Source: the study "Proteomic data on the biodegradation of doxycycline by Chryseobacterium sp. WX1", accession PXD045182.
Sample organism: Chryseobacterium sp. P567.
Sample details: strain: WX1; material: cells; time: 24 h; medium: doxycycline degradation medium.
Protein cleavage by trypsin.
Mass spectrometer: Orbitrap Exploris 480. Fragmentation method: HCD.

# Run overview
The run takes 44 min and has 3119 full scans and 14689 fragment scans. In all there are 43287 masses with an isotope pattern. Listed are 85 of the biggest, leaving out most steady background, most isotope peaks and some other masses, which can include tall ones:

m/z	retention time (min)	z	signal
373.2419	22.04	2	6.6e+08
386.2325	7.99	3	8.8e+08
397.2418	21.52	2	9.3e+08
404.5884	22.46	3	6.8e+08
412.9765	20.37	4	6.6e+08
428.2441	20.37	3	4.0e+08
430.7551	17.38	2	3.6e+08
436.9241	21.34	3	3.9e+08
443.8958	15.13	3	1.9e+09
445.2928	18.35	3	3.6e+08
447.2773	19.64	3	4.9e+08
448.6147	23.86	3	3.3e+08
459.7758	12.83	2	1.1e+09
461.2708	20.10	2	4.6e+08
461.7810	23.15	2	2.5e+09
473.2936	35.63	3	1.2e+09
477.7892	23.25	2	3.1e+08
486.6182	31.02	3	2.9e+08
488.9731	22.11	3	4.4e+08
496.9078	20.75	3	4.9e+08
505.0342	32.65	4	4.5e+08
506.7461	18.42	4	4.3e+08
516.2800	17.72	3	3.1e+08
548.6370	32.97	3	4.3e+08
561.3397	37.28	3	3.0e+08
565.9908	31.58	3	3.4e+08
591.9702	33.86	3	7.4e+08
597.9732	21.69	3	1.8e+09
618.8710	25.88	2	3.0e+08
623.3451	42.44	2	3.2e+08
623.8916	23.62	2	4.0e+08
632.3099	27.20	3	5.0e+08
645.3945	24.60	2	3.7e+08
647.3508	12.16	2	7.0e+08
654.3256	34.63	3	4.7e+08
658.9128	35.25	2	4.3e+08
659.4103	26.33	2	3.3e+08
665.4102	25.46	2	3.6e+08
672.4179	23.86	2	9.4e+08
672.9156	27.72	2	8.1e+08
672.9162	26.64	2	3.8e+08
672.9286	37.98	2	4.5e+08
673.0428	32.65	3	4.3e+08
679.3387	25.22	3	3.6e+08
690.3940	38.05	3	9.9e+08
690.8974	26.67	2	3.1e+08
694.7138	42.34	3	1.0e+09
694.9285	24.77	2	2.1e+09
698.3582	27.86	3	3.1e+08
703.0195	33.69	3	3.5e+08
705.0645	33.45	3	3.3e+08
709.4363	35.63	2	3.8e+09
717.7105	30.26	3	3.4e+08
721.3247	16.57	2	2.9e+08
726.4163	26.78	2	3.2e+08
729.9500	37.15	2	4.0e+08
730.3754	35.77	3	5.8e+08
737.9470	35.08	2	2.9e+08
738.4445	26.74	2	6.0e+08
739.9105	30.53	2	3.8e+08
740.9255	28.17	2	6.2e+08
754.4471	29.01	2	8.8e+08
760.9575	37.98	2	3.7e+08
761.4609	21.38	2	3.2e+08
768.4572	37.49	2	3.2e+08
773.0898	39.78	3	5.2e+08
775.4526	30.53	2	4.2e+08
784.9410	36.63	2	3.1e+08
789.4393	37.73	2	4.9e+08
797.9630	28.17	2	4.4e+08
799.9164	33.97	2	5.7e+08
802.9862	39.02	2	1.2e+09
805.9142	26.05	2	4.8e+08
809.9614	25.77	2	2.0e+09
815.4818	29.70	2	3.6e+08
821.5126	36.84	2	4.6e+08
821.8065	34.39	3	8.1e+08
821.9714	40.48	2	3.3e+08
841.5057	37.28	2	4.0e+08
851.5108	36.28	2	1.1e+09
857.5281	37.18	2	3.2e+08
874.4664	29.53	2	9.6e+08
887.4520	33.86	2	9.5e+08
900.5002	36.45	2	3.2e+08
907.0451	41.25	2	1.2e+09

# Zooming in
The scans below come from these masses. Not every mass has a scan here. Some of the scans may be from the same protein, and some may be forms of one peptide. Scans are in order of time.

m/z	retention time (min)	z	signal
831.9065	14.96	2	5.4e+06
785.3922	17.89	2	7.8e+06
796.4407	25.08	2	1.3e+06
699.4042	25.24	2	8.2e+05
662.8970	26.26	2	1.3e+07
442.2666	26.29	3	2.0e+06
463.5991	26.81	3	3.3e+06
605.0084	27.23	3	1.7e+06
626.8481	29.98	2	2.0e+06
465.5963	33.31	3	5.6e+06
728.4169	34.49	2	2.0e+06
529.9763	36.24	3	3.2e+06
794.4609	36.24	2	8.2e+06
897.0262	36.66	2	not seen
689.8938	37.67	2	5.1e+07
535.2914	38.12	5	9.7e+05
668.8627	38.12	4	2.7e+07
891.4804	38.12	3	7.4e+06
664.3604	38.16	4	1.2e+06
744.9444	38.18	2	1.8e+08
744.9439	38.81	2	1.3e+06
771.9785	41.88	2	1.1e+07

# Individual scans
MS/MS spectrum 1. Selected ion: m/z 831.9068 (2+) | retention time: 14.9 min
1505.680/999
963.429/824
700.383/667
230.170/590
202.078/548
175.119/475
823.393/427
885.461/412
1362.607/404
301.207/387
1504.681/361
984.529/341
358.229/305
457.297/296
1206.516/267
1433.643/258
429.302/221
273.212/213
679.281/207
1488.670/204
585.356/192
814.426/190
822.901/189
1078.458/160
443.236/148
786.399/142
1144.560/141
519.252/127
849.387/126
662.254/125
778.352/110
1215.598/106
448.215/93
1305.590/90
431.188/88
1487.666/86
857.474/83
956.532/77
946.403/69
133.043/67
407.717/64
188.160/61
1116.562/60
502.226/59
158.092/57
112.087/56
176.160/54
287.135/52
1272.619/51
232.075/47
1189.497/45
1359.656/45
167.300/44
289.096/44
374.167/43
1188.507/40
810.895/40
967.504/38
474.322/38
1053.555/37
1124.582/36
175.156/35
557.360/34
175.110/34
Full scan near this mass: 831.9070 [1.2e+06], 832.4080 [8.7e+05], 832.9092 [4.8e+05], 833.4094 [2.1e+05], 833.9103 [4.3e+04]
Sequence: [+229.1629]-AGVQDNAVC[+57.0215]AGSER (secure, 99%)
From: StlD/DarB family beta-ketosynthase (EU348_12810, A0A411DNR3, Chryseobacterium indologenes)
Peak labels: 112.09 -> Imm-R-NH3, 133.04 -> Imm-C(cam), 158.09 -> y1-NH3, 175.12 -> y1, 230.17 -> cleaved tag, 232.08 -> internal C[+57.0215]A, 273.21 -> a1, 287.14 -> y2-NH3, 289.10 -> internal C[+57.0215]AG, 301.21 -> b1, 358.23 -> b2, 374.17 -> y3-NH3, 429.30 -> a3, 431.19 -> y4-NH3, 448.22 -> y4, 457.30 -> b3, 502.23 -> y5-NH3, 519.25 -> y5, 557.36 -> a4, 585.36 -> b4, 662.25 -> y6-NH3, 679.28 -> y6, 700.38 -> b5, 778.35 -> y7, 814.43 -> b6, 822.90 -> parent-H2O^2, 823.39 -> parent-NH3^2, 849.39 -> y8, 885.46 -> b7, 946.40 -> y9-NH3, 956.53 -> a8, 963.43 -> y9, 967.50 -> b8-NH3, 984.53 -> b8, 1078.46 -> y10, 1116.56 -> a9, 1144.56 -> b9, 1188.51 -> y11-H2O, 1189.50 -> y11-NH3, 1206.52 -> y11, 1215.60 -> b10, 1272.62 -> b11, 1305.59 -> y12, 1359.66 -> b12, 1362.61 -> y13

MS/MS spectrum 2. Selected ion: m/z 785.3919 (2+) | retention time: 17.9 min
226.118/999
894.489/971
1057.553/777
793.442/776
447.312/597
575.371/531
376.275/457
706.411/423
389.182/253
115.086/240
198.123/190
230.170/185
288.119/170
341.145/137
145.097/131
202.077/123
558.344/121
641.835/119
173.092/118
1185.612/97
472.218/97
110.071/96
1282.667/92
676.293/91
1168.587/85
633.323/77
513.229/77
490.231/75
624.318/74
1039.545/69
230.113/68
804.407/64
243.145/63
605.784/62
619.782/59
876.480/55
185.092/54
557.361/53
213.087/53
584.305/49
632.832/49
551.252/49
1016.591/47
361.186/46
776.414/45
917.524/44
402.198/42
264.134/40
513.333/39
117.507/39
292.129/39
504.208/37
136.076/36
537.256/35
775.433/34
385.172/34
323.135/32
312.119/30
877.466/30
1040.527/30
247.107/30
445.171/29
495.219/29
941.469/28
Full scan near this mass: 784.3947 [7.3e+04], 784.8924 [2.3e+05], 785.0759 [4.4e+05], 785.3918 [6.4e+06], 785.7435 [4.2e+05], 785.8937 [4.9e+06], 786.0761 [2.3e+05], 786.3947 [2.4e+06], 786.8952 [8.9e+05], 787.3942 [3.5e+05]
Sequence: TADPQYTSMQAK[+229.1629] (secure, 99%)
From: Dipeptidyl-peptidase (EU348_11795, A0A411DN70, Chryseobacterium indologenes)
Peak labels: 136.08 -> Imm-Y, 145.10 -> a2, 173.09 -> b2, 185.09 -> internal DP-CO, 198.12 -> internal PQ-CO, 213.09 -> internal DP, 226.12 -> internal PQ, 230.17 -> cleaved tag, 264.13 -> internal QY-CO, 288.12 -> b3, 292.13 -> internal QY, 341.15 -> internal DPQ, 376.28 -> y1, 385.17 -> b4, 389.18 -> internal PQY, 447.31 -> y2, 490.23 -> internal PQYT, 495.22 -> b5-H2O, 504.21 -> internal DPQY, 513.23 -> b5, 557.36 -> y3-H2O, 558.34 -> y3-NH3, 575.37 -> y3, 584.31 -> y8-H2O^2, 632.83 -> y9-H2O^2, 633.32 -> y9-NH3^2, 641.84 -> y9^2, 676.29 -> b6, 706.41 -> y4, 775.43 -> y5-H2O, 776.41 -> y5-NH3, 793.44 -> y5, 876.48 -> y6-H2O, 877.47 -> y6-NH3, 894.49 -> y6, 1039.55 -> y7-H2O, 1040.53 -> y7-NH3, 1057.55 -> y7, 1168.59 -> y8-NH3, 1185.61 -> y8, 1282.67 -> y9

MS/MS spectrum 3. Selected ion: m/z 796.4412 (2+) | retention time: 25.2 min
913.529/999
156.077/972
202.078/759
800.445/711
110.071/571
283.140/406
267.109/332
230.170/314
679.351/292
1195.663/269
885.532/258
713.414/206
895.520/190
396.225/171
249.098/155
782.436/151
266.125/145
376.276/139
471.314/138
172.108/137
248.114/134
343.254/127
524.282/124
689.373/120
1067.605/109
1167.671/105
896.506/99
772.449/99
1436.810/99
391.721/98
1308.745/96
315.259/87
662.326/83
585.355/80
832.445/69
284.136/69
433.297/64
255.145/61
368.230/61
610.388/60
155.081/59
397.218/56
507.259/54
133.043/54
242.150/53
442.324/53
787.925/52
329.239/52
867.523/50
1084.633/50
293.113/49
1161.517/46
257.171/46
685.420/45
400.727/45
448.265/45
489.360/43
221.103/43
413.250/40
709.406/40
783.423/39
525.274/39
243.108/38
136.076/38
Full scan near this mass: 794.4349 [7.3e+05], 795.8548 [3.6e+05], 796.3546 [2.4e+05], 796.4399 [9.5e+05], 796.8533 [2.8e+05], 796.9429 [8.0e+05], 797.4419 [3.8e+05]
Sequence: [+229.1629]-IQNQSLPGQLQH (secure, 99%)
From: Fungal lipase-type domain-containing protein (EU348_22045, A0A411DTP2, Chryseobacterium indologenes)
Peak labels: 110.07 -> Imm-H, 155.08 -> internal PG, 156.08 -> y1, 230.17 -> cleaved tag, 242.15 -> internal QL, 243.11 -> internal QN, 266.13 -> y2-H2O, 267.11 -> y2-NH3, 283.14 -> internal PGQ, 284.14 -> y2, 315.26 -> a1, 343.25 -> b1, 396.23 -> internal LPGQ, 397.22 -> y3, 471.31 -> b2, 524.28 -> internal PGQLQ, 525.27 -> y4, 585.36 -> b3, 662.33 -> y6-NH3, 679.35 -> y6, 685.42 -> a4, 713.41 -> b4, 772.45 -> a5, 782.44 -> b5-H2O, 783.42 -> b5-NH3, 787.93 -> parent-NH3^2, 800.45 -> b5, 885.53 -> a6, 895.52 -> b6-H2O, 896.51 -> b6-NH3, 913.53 -> b6, 1067.61 -> b8, 1167.67 -> a9, 1195.66 -> b9, 1308.75 -> b10, 1436.81 -> b11

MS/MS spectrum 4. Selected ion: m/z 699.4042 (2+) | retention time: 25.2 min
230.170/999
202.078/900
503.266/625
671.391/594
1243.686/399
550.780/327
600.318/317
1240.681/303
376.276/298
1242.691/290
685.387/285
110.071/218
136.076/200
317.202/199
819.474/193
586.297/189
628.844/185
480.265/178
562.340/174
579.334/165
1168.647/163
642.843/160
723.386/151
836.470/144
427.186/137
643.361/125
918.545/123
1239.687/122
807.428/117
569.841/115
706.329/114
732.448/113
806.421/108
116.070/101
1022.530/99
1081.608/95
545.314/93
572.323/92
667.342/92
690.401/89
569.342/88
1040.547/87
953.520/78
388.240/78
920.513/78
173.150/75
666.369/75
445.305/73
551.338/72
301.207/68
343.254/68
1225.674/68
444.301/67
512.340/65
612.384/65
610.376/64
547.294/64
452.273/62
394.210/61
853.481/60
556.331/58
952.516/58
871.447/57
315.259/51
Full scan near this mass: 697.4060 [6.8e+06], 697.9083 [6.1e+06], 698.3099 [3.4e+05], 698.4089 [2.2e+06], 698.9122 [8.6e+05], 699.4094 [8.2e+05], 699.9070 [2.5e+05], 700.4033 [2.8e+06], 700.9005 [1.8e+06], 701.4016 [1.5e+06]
Sequence: [+229.1629]-SYVSGIGEK[+229.1629] (secure, 99%)
From: RNA-binding transcriptional accessory protein (EG352_05060, A0AAD0YU47, Chryseobacterium indologenes)
Peak labels: 136.08 -> Imm-Y, 230.17 -> cleaved tag, 317.20 -> b1, 376.28 -> y1, 452.27 -> a2, 480.27 -> b2, 545.31 -> y3-NH3, 551.34 -> a3, 562.34 -> y3, 579.33 -> b3, 666.37 -> b4, 690.40 -> parent-H2O^2, 723.39 -> b5, 732.45 -> y5, 819.47 -> y6, 836.47 -> b6, 918.55 -> y7, 1022.53 -> b8, 1081.61 -> y8

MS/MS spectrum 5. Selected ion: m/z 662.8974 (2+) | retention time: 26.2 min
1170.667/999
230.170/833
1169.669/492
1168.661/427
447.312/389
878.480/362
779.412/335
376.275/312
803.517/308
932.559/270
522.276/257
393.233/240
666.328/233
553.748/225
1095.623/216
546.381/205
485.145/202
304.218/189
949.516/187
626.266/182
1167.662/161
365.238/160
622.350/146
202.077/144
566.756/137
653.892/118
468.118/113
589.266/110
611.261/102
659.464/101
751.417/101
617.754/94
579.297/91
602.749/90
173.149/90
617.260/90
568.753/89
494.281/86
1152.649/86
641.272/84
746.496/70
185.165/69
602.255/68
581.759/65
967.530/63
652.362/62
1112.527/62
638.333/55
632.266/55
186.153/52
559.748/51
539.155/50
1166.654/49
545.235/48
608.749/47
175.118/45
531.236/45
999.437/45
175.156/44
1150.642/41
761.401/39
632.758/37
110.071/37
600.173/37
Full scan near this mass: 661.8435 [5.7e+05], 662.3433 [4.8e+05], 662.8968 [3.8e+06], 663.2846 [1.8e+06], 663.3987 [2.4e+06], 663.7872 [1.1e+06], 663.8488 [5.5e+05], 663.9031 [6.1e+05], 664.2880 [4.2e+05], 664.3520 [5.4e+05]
Sequence: [+229.1629]-YEGSLVAK[+229.1629] (secure, 99%)
From: Dipeptidyl-peptidase (EU348_11795, A0A411DN70, Chryseobacterium indologenes)
Peak labels: 230.17 -> cleaved tag, 365.24 -> a1, 376.28 -> y1, 393.23 -> b1, 447.31 -> y2, 494.28 -> a2, 522.28 -> b2, 546.38 -> y3, 579.30 -> b3, 638.33 -> a4, 653.89 -> parent-H2O^2, 659.46 -> y4, 666.33 -> b4, 746.50 -> y5, 751.42 -> a5, 761.40 -> b5-H2O, 779.41 -> b5, 803.52 -> y6, 878.48 -> b6, 932.56 -> y7, 949.52 -> b7

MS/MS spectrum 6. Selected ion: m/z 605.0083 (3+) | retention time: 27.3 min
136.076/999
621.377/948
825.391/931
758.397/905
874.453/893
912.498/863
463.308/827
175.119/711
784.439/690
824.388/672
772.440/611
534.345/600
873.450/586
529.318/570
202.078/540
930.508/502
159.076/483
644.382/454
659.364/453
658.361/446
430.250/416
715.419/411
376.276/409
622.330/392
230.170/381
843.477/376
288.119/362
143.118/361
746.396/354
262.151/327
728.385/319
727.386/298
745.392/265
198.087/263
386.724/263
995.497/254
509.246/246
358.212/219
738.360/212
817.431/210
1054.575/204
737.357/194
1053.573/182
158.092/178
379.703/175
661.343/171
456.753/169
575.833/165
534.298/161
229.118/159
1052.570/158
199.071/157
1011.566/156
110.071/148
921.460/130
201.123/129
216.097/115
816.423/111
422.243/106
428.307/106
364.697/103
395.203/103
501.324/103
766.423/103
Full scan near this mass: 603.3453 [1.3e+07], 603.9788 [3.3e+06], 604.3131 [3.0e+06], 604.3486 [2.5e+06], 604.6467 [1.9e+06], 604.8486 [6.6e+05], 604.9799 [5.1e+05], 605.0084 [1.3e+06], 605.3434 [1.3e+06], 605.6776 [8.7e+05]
Sequence: [+229.1629]-VVSEAGASVYSASK[+229.1629] (secure, 99%)
From: RNA-binding transcriptional accessory protein (EG352_05060, A0AAD0YU47, Chryseobacterium indologenes)
Peak labels: 136.08 -> Imm-Y, 198.09 -> internal GAS-H2O, 216.10 -> internal GAS, 230.17 -> cleaved tag, 288.12 -> internal SEA, 376.28 -> y1, 428.31 -> b2, 463.31 -> y2, 534.35 -> y3, 621.38 -> y4, 644.38 -> b4, 715.42 -> b5, 766.42 -> y5-H2O, 772.44 -> b6, 784.44 -> y5, 843.48 -> b7, 912.50 -> b8-H2O, 930.51 -> b8, 1011.57 -> b9-H2O

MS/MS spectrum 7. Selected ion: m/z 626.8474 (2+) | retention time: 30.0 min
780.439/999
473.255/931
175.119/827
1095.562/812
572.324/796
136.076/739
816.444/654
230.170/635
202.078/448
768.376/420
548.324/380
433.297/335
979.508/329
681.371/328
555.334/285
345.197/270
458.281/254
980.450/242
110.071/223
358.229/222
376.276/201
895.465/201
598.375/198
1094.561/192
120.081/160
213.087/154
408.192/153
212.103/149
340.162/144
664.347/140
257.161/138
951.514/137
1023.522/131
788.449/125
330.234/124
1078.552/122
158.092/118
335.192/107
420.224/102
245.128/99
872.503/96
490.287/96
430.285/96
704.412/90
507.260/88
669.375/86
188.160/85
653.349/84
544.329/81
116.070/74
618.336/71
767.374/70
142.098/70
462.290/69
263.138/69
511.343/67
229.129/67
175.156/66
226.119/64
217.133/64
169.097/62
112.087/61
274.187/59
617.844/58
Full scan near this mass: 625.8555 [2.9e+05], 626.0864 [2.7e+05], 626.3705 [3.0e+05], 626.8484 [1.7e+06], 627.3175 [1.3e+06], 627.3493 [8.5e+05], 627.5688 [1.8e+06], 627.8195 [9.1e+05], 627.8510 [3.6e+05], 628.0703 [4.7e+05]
Sequence: [+229.1629]-QDVPFYVR (secure, 99%)
From: Glucose-6-phosphate 1-dehydrogenase (zwf, A0A411DHJ7, Chryseobacterium indologenes)
Peak labels: 112.09 -> Imm-R-NH3, 120.08 -> Imm-F, 136.08 -> Imm-Y, 158.09 -> y1-NH3, 175.12 -> y1, 217.13 -> internal PF-CO, 230.17 -> cleaved tag, 245.13 -> internal PF, 257.16 -> y2-NH3, 263.14 -> internal YV, 274.19 -> y2, 330.23 -> a1, 358.23 -> b1, 408.19 -> internal PFY, 420.22 -> y3-NH3, 473.26 -> b2, 507.26 -> internal VPFY, 544.33 -> a3, 572.32 -> b3, 617.84 -> parent-H2O^2, 618.34 -> parent-NH3^2, 664.35 -> y5-NH3, 669.38 -> b4, 681.37 -> y5, 780.44 -> y6, 788.45 -> a5, 816.44 -> b5, 895.47 -> y7, 951.51 -> a6, 979.51 -> b6

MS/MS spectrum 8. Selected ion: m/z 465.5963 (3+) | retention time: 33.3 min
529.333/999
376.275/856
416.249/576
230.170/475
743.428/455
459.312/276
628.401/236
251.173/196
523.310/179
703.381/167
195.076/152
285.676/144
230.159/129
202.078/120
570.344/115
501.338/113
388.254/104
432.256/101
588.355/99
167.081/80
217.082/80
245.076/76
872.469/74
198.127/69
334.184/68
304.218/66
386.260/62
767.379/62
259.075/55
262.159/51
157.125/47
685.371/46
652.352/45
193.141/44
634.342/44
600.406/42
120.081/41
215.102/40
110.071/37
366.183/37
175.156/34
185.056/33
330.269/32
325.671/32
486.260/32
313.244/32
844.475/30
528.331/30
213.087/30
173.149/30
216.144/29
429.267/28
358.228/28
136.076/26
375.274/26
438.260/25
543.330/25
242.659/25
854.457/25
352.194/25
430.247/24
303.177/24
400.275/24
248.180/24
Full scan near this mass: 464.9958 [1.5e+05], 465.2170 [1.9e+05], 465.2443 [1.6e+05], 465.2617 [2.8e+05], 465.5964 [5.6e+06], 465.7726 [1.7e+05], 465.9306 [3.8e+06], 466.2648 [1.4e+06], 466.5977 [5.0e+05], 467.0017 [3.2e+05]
Sequence: [+229.1629]-WIVDEM[+15.9949]K[+229.1629] (favoured, 65%) / [+229.1629]-WLVDEM[+15.9949]K[+229.1629] (outside chance, 35%)
Mass alone cannot separate the I and L versions.
From: Dipeptidyl-peptidase (EU348_11795, A0A411DN70, Chryseobacterium indologenes)
Peak labels (top candidate): 215.10 -> internal VD, 217.08 -> internal DE-CO, 230.16 -> y2-CH4SO^2, 230.17 -> cleaved tag, 245.08 -> internal DE, 262.16 -> y2^2, 376.28 -> y1, 388.25 -> a1, 416.25 -> b1, 459.31 -> y2-CH4SO, 501.34 -> a2, 523.31 -> y2, 529.33 -> b2, 588.36 -> y3-CH4SO, 600.41 -> a3, 628.40 -> b3, 634.34 -> y3-H2O, 652.35 -> y3, 703.38 -> y4-CH4SO, 743.43 -> b4, 767.38 -> y4, 844.48 -> a5, 854.46 -> b5-H2O, 872.47 -> b5

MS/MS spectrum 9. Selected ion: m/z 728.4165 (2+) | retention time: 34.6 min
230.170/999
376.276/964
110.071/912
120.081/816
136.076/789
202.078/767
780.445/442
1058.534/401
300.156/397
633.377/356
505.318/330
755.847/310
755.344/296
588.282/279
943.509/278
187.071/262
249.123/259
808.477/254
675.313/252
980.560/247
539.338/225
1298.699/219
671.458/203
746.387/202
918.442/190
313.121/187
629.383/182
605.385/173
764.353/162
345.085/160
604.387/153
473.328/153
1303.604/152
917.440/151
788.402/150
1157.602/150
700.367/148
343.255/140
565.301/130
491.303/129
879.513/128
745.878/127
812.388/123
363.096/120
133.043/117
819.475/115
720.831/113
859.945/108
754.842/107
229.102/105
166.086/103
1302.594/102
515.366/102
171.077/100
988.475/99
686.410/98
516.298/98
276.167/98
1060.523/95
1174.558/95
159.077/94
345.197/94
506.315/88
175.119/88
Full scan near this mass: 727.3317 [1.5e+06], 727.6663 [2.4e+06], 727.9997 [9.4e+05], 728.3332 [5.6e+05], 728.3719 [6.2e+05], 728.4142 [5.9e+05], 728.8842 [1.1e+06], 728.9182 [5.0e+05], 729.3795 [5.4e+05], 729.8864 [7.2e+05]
Sequence: [+229.1629]-FAAGFEVEK[+229.1629] (probable, 90%)
From: Aspartate aminotransferase family protein (EU348_05490, A0A411DU21, Chryseobacterium indologenes)
Peak labels: 120.08 -> Imm-F, 230.17 -> cleaved tag, 376.28 -> y1, 505.32 -> y2, 604.39 -> y3

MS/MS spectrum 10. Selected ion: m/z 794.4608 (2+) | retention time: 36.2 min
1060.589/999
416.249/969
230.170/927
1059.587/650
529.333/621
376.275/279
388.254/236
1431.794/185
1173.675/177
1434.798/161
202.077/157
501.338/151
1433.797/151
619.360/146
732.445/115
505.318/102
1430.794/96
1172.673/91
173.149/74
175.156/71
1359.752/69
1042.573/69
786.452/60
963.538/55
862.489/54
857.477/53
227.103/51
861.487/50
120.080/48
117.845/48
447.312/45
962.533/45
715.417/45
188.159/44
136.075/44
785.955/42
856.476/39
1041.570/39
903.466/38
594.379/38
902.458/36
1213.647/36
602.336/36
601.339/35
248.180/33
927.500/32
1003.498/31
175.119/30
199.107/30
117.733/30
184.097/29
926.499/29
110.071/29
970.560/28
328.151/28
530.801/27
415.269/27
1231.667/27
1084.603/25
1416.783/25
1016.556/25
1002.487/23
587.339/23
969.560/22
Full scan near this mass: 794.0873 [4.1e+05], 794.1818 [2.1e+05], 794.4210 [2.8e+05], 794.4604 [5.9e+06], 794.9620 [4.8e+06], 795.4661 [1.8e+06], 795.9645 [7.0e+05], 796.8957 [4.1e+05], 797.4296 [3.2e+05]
Sequence: [+229.1629]-WIPTELNEK[+229.1629] (secure, 99%)
From: Dipeptidyl-peptidase (EU348_11795, A0A411DN70, Chryseobacterium indologenes)
Peak labels: 199.11 -> internal PT, 230.17 -> cleaved tag, 328.15 -> internal PTE, 376.28 -> y1, 388.25 -> a1, 416.25 -> b1, 501.34 -> a2, 505.32 -> y2, 529.33 -> b2, 602.34 -> y3-NH3, 619.36 -> y3, 715.42 -> y4-NH3, 732.45 -> y4, 856.48 -> b5, 861.49 -> y5, 862.49 -> y5 13C, 962.53 -> y6, 969.56 -> b6, 1041.57 -> y7-H2O, 1059.59 -> y7, 1172.67 -> y8

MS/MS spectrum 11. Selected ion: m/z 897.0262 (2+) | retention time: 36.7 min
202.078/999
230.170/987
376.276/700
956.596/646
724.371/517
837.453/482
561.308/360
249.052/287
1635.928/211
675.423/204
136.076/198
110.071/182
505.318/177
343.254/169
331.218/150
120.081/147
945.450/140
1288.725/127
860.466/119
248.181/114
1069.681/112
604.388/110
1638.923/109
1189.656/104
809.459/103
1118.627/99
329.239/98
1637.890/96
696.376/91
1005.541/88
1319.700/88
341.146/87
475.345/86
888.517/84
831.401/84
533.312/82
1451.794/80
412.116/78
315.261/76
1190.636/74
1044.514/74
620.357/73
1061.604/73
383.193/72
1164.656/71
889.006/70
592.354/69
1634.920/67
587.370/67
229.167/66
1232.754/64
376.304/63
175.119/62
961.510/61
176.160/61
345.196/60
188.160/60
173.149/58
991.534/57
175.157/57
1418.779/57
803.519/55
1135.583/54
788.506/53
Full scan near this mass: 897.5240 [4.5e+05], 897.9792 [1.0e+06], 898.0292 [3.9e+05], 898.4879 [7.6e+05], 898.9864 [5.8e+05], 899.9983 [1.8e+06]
Sequence: [+229.1629]-TTEYLPAIAVEK[+229.1629] (secure, 99%)
From: Dipeptidyl-peptidase (EU348_11795, A0A411DN70, Chryseobacterium indologenes)
Peak labels: 136.08 -> Imm-Y, 230.17 -> cleaved tag, 331.22 -> b1, 376.28 -> y1, 505.32 -> y2, 533.31 -> a3, 561.31 -> b3, 604.39 -> y3, 675.42 -> y4, 696.38 -> a4, 724.37 -> b4, 788.51 -> y5, 809.46 -> a5, 837.45 -> b5, 888.52 -> parent-NH3^2, 956.60 -> y7, 1005.54 -> b7, 1069.68 -> y8, 1118.63 -> b8, 1189.66 -> b9, 1232.75 -> y9, 1288.73 -> b10

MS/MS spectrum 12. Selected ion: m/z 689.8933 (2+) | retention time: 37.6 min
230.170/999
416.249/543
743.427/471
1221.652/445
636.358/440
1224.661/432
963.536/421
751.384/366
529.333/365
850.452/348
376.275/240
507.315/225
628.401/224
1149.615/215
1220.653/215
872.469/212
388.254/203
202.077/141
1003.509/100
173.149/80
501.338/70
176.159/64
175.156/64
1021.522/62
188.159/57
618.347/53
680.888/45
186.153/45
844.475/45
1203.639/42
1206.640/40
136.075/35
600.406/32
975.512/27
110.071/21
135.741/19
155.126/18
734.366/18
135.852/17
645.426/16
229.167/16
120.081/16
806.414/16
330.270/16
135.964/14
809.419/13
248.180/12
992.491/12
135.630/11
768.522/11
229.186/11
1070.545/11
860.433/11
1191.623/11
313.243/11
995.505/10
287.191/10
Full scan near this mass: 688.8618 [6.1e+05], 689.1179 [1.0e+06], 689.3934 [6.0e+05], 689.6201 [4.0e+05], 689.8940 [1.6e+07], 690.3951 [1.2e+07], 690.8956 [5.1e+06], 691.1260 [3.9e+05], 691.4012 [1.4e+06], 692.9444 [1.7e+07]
Sequence: [+229.1629]-WIVDEMK[+229.1629] (favoured, 65%) / [+229.1629]-WLVDEMK[+229.1629] (outside chance, 35%)
Mass alone cannot separate the I and L versions.
From: Dipeptidyl-peptidase (EU348_11795, A0A411DN70, Chryseobacterium indologenes)
Peak labels (top candidate): 230.17 -> cleaved tag, 376.28 -> y1, 388.25 -> a1, 416.25 -> b1, 501.34 -> a2, 507.32 -> y2, 529.33 -> b2, 600.41 -> a3, 618.35 -> y3-H2O, 628.40 -> b3, 636.36 -> y3, 680.89 -> parent-H2O^2, 743.43 -> b4, 751.38 -> y4, 844.48 -> a5, 850.45 -> y5, 872.47 -> b5, 963.54 -> y6, 975.51 -> a6, 1003.51 -> b6

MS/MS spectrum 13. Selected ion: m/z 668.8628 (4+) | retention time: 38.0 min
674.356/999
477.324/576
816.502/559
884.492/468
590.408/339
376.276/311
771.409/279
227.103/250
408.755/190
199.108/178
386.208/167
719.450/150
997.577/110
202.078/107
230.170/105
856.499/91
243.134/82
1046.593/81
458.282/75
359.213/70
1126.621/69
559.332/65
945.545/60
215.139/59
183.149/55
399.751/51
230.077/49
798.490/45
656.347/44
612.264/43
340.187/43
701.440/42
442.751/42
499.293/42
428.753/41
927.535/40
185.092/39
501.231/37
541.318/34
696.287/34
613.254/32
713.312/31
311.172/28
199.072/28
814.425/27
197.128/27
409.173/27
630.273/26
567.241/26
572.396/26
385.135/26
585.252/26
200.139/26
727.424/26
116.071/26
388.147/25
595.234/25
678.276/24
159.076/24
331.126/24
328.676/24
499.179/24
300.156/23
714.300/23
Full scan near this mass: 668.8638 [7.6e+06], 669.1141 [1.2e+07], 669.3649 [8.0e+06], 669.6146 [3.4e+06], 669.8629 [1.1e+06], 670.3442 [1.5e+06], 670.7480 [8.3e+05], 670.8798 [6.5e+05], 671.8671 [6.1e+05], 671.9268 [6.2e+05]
Sequence: [+229.1629]-EVTDPILEGTDNLTEPELTK[+229.1629] (secure, 99%)
From: Dipeptidyl-peptidase (EU348_11795, A0A411DN70, Chryseobacterium indologenes)
Peak labels: 159.08 -> internal GT, 197.13 -> internal LT-H2O, 199.11 -> internal EP-CO, 215.14 -> internal LT, 227.10 -> internal EP, 230.08 -> internal DN, 230.17 -> cleaved tag, 243.13 -> internal LE, 300.16 -> internal LEG, 331.13 -> internal TDN, 340.19 -> internal PEL, 359.21 -> b1, 376.28 -> y1, 388.15 -> internal GTDN, 399.75 -> y5-H2O^2, 408.76 -> y5^2, 458.28 -> b2, 477.32 -> y2, 541.32 -> b3-H2O, 559.33 -> b3, 572.40 -> y3-H2O, 590.41 -> y3, 656.35 -> b4-H2O, 674.36 -> b4, 701.44 -> y4-H2O, 719.45 -> y4, 771.41 -> b5, 798.49 -> y5-H2O, 816.50 -> y5, 856.50 -> a6, 884.49 -> b6, 927.54 -> y6-H2O, 945.55 -> y6, 997.58 -> b7, 1046.59 -> y7, 1126.62 -> b8

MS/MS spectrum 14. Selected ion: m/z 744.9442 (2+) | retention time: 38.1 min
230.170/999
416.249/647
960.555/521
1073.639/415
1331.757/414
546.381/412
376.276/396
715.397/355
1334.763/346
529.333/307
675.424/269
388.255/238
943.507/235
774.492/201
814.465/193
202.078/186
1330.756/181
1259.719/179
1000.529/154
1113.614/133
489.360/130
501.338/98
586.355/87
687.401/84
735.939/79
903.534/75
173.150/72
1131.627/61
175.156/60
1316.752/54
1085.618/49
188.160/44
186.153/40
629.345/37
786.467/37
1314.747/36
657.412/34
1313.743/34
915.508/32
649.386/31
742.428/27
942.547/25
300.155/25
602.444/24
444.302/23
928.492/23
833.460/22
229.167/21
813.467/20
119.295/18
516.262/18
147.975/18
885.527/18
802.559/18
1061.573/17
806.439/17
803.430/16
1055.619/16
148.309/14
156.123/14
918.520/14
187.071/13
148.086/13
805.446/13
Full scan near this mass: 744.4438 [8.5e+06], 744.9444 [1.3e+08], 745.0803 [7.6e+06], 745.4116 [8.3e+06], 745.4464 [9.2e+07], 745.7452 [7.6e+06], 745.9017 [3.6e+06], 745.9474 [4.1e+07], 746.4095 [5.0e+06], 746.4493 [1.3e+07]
Sequence: [+229.1629]-WIGEVEGLK[+229.1629] (secure, 99%)
From: Dipeptidyl-peptidase (EU348_11795, A0A411DN70, Chryseobacterium indologenes)
Peak labels: 187.07 -> internal GE, 230.17 -> cleaved tag, 300.16 -> internal IGE, 376.28 -> y1, 388.26 -> a1, 416.25 -> b1, 489.36 -> y2, 501.34 -> a2, 529.33 -> b2, 546.38 -> y3, 586.36 -> b3, 657.41 -> y4-H2O, 675.42 -> y4, 687.40 -> a4, 715.40 -> b4, 735.94 -> parent-H2O^2, 774.49 -> y5, 786.47 -> a5, 814.47 -> b5, 885.53 -> y6-H2O, 903.53 -> y6, 915.51 -> a6, 942.55 -> y7-H2O, 943.51 -> b6, 960.56 -> y7, 1000.53 -> b7, 1073.64 -> y8, 1085.62 -> a8, 1113.61 -> b8

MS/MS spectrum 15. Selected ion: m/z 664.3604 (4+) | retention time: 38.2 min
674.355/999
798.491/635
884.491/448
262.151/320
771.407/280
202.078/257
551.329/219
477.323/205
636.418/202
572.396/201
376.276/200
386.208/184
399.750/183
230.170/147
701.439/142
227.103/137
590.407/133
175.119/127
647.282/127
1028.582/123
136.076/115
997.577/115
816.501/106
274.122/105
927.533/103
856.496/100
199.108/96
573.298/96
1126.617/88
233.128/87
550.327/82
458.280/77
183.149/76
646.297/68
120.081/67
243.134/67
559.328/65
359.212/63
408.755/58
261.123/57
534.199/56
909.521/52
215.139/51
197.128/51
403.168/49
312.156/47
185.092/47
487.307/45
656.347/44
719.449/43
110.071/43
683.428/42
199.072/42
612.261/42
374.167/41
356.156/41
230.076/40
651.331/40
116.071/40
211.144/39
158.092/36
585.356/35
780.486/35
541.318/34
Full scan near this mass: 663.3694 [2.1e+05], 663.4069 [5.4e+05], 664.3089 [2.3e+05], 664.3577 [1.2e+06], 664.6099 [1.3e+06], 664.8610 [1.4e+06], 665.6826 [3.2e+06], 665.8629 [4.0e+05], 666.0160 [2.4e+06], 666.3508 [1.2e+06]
Sequence: unknown

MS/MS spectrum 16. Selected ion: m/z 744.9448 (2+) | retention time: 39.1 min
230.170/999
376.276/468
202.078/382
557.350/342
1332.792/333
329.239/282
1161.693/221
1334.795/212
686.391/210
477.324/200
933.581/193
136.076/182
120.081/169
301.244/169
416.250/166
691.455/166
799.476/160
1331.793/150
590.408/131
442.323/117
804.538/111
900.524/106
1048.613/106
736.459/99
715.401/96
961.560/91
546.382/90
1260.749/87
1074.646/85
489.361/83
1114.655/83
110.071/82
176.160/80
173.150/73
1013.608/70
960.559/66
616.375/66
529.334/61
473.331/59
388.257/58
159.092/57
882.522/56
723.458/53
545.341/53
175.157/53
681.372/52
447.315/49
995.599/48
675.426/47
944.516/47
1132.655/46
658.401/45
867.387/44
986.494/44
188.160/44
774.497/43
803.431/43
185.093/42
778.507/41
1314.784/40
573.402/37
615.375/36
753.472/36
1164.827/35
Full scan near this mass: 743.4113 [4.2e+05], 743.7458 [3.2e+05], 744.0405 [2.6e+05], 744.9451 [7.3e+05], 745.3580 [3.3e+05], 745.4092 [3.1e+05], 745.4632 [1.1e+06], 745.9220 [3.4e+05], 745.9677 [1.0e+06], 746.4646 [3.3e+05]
Same precursor as scan 14. Shared peaks include scan 14's b2, b4, y1, y2, y3, y4, y5 and y7.
Sequence: [+229.1629]-WIGEVEGLK[+229.1629] (secure, 99%)
From: Dipeptidyl-peptidase (EU348_11795, A0A411DN70, Chryseobacterium indologenes)
Peak labels: 159.09 -> Imm-W, 230.17 -> cleaved tag, 376.28 -> y1, 388.26 -> a1, 416.25 -> b1, 489.36 -> y2, 529.33 -> b2, 546.38 -> y3, 658.40 -> y4-NH3, 675.43 -> y4, 715.40 -> b4, 774.50 -> y5, 960.56 -> y7
Probable second peptide in the scan: [+229.1629]-VLDELTLTK[+229.1629], 2+, precursor 745.47. Ions: 442.32 -> b2, 477.32 -> y2, 557.35 -> b3, 590.41 -> y3, 686.39 -> b4, 691.46 -> y4, 799.48 -> b5, 804.54 -> y5, 900.52 -> b6, 933.58 -> y6, 1013.61 -> b7, 1048.61 -> y7, 1114.66 -> b8, 1161.69 -> y8

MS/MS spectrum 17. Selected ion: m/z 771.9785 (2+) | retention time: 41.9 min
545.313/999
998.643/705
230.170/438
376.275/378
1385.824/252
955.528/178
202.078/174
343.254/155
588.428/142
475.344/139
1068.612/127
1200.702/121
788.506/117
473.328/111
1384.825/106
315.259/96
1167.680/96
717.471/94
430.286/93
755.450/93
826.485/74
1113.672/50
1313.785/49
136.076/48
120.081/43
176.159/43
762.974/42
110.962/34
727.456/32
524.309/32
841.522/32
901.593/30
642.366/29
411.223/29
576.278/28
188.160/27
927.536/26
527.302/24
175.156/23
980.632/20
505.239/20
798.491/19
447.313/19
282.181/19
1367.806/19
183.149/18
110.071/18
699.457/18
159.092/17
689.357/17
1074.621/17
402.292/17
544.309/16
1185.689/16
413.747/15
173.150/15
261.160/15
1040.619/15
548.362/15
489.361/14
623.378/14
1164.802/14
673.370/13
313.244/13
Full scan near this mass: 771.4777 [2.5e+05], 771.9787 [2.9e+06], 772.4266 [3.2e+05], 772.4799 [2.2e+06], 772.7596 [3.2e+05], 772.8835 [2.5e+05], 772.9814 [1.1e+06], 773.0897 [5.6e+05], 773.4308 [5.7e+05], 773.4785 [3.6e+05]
Sequence: [+229.1629]-LSDPLAELVK[+229.1629] (secure, 99%)
From: RNA-binding transcriptional accessory protein (EG352_05060, A0AAD0YU47, Chryseobacterium indologenes)
Peak labels: 230.17 -> cleaved tag, 282.18 -> internal PLA, 315.26 -> a1, 343.25 -> b1, 376.28 -> y1, 402.29 -> a2, 411.22 -> internal PLAE, 430.29 -> b2, 475.34 -> y2, 524.31 -> internal PLAEL, 527.30 -> b3-H2O, 545.31 -> b3, 588.43 -> y3, 623.38 -> internal PLAELV, 642.37 -> b4, 699.46 -> y4-H2O, 717.47 -> y4, 727.46 -> a5, 755.45 -> b5, 762.97 -> parent-H2O^2, 788.51 -> y5, 798.49 -> a6, 826.49 -> b6, 901.59 -> y6, 927.54 -> a7, 955.53 -> b7, 980.63 -> y7-H2O, 998.64 -> y7, 1040.62 -> a8, 1068.61 -> b8, 1113.67 -> y8, 1167.68 -> b9, 1200.70 -> y9

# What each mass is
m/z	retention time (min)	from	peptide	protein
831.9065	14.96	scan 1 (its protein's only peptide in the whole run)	[+229.1629]-AGVQDNAVC[+57.0215]AGSER	StlD/DarB family beta-ketosynthase (A0A411DNR3) (rests on one peptide)
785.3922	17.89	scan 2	TADPQYTSMQAK[+229.1629]	Dipeptidyl-peptidase (A0A411DN70)
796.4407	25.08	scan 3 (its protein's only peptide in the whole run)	[+229.1629]-IQNQSLPGQLQH	Fungal lipase-type domain-containing protein (A0A411DTP2) (rests on one peptide)
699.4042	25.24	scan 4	[+229.1629]-SYVSGIGEK[+229.1629]	RNA-binding transcriptional accessory protein (A0AAD0YU47)
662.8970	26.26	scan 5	[+229.1629]-YEGSLVAK[+229.1629]	Dipeptidyl-peptidase (A0A411DN70)
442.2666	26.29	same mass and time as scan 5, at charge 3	[+229.1629]-YEGSLVAK[+229.1629]	Dipeptidyl-peptidase (A0A411DN70)
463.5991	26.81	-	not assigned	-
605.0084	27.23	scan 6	[+229.1629]-VVSEAGASVYSASK[+229.1629]	RNA-binding transcriptional accessory protein (A0AAD0YU47)
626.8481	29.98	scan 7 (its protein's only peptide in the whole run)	[+229.1629]-QDVPFYVR	zwf (rests on one peptide)
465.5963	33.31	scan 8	[+229.1629]-WIVDEM[+15.9949]K[+229.1629] (I or L uncertain)	Dipeptidyl-peptidase (A0A411DN70)
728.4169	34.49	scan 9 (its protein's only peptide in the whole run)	[+229.1629]-FAAGFEVEK[+229.1629]	Aspartate aminotransferase family protein (A0A411DU21) (rests on one peptide)
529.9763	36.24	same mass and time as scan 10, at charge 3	[+229.1629]-WIPTELNEK[+229.1629]	Dipeptidyl-peptidase (A0A411DN70)
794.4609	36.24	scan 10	[+229.1629]-WIPTELNEK[+229.1629]	Dipeptidyl-peptidase (A0A411DN70)
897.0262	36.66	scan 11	[+229.1629]-TTEYLPAIAVEK[+229.1629]	Dipeptidyl-peptidase (A0A411DN70)
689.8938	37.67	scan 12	[+229.1629]-WIVDEMK[+229.1629] (I or L uncertain)	Dipeptidyl-peptidase (A0A411DN70)
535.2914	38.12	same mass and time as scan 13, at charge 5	[+229.1629]-EVTDPILEGTDNLTEPELTK[+229.1629]	Dipeptidyl-peptidase (A0A411DN70)
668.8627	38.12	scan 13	[+229.1629]-EVTDPILEGTDNLTEPELTK[+229.1629]	Dipeptidyl-peptidase (A0A411DN70)
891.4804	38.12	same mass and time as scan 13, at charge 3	[+229.1629]-EVTDPILEGTDNLTEPELTK[+229.1629]	Dipeptidyl-peptidase (A0A411DN70)
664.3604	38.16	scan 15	not assigned	-
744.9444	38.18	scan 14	[+229.1629]-WIGEVEGLK[+229.1629]	Dipeptidyl-peptidase (A0A411DN70)
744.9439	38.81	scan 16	[+229.1629]-WIGEVEGLK[+229.1629]	Dipeptidyl-peptidase (A0A411DN70)
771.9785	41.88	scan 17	[+229.1629]-LSDPLAELVK[+229.1629]	RNA-binding transcriptional accessory protein (A0AAD0YU47)

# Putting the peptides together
- Scans 2, 5, 8, 10, 11, 12, 13, 14 and 16: 7 peptides of Dipeptidyl-peptidase (EU348_11795, A0A411DN70, Chryseobacterium indologenes). These scans cover residues 26-34, 128-147, 270-281, 329-337, 348-355, 529-540 and 703-709 of its 712 residues.
- Scans 4, 6 and 17: 3 peptides of RNA-binding transcriptional accessory protein (EG352_05060, A0AAD0YU47, Chryseobacterium indologenes). These scans cover residues 400-413, 436-445 and 493-501 of its 707 residues.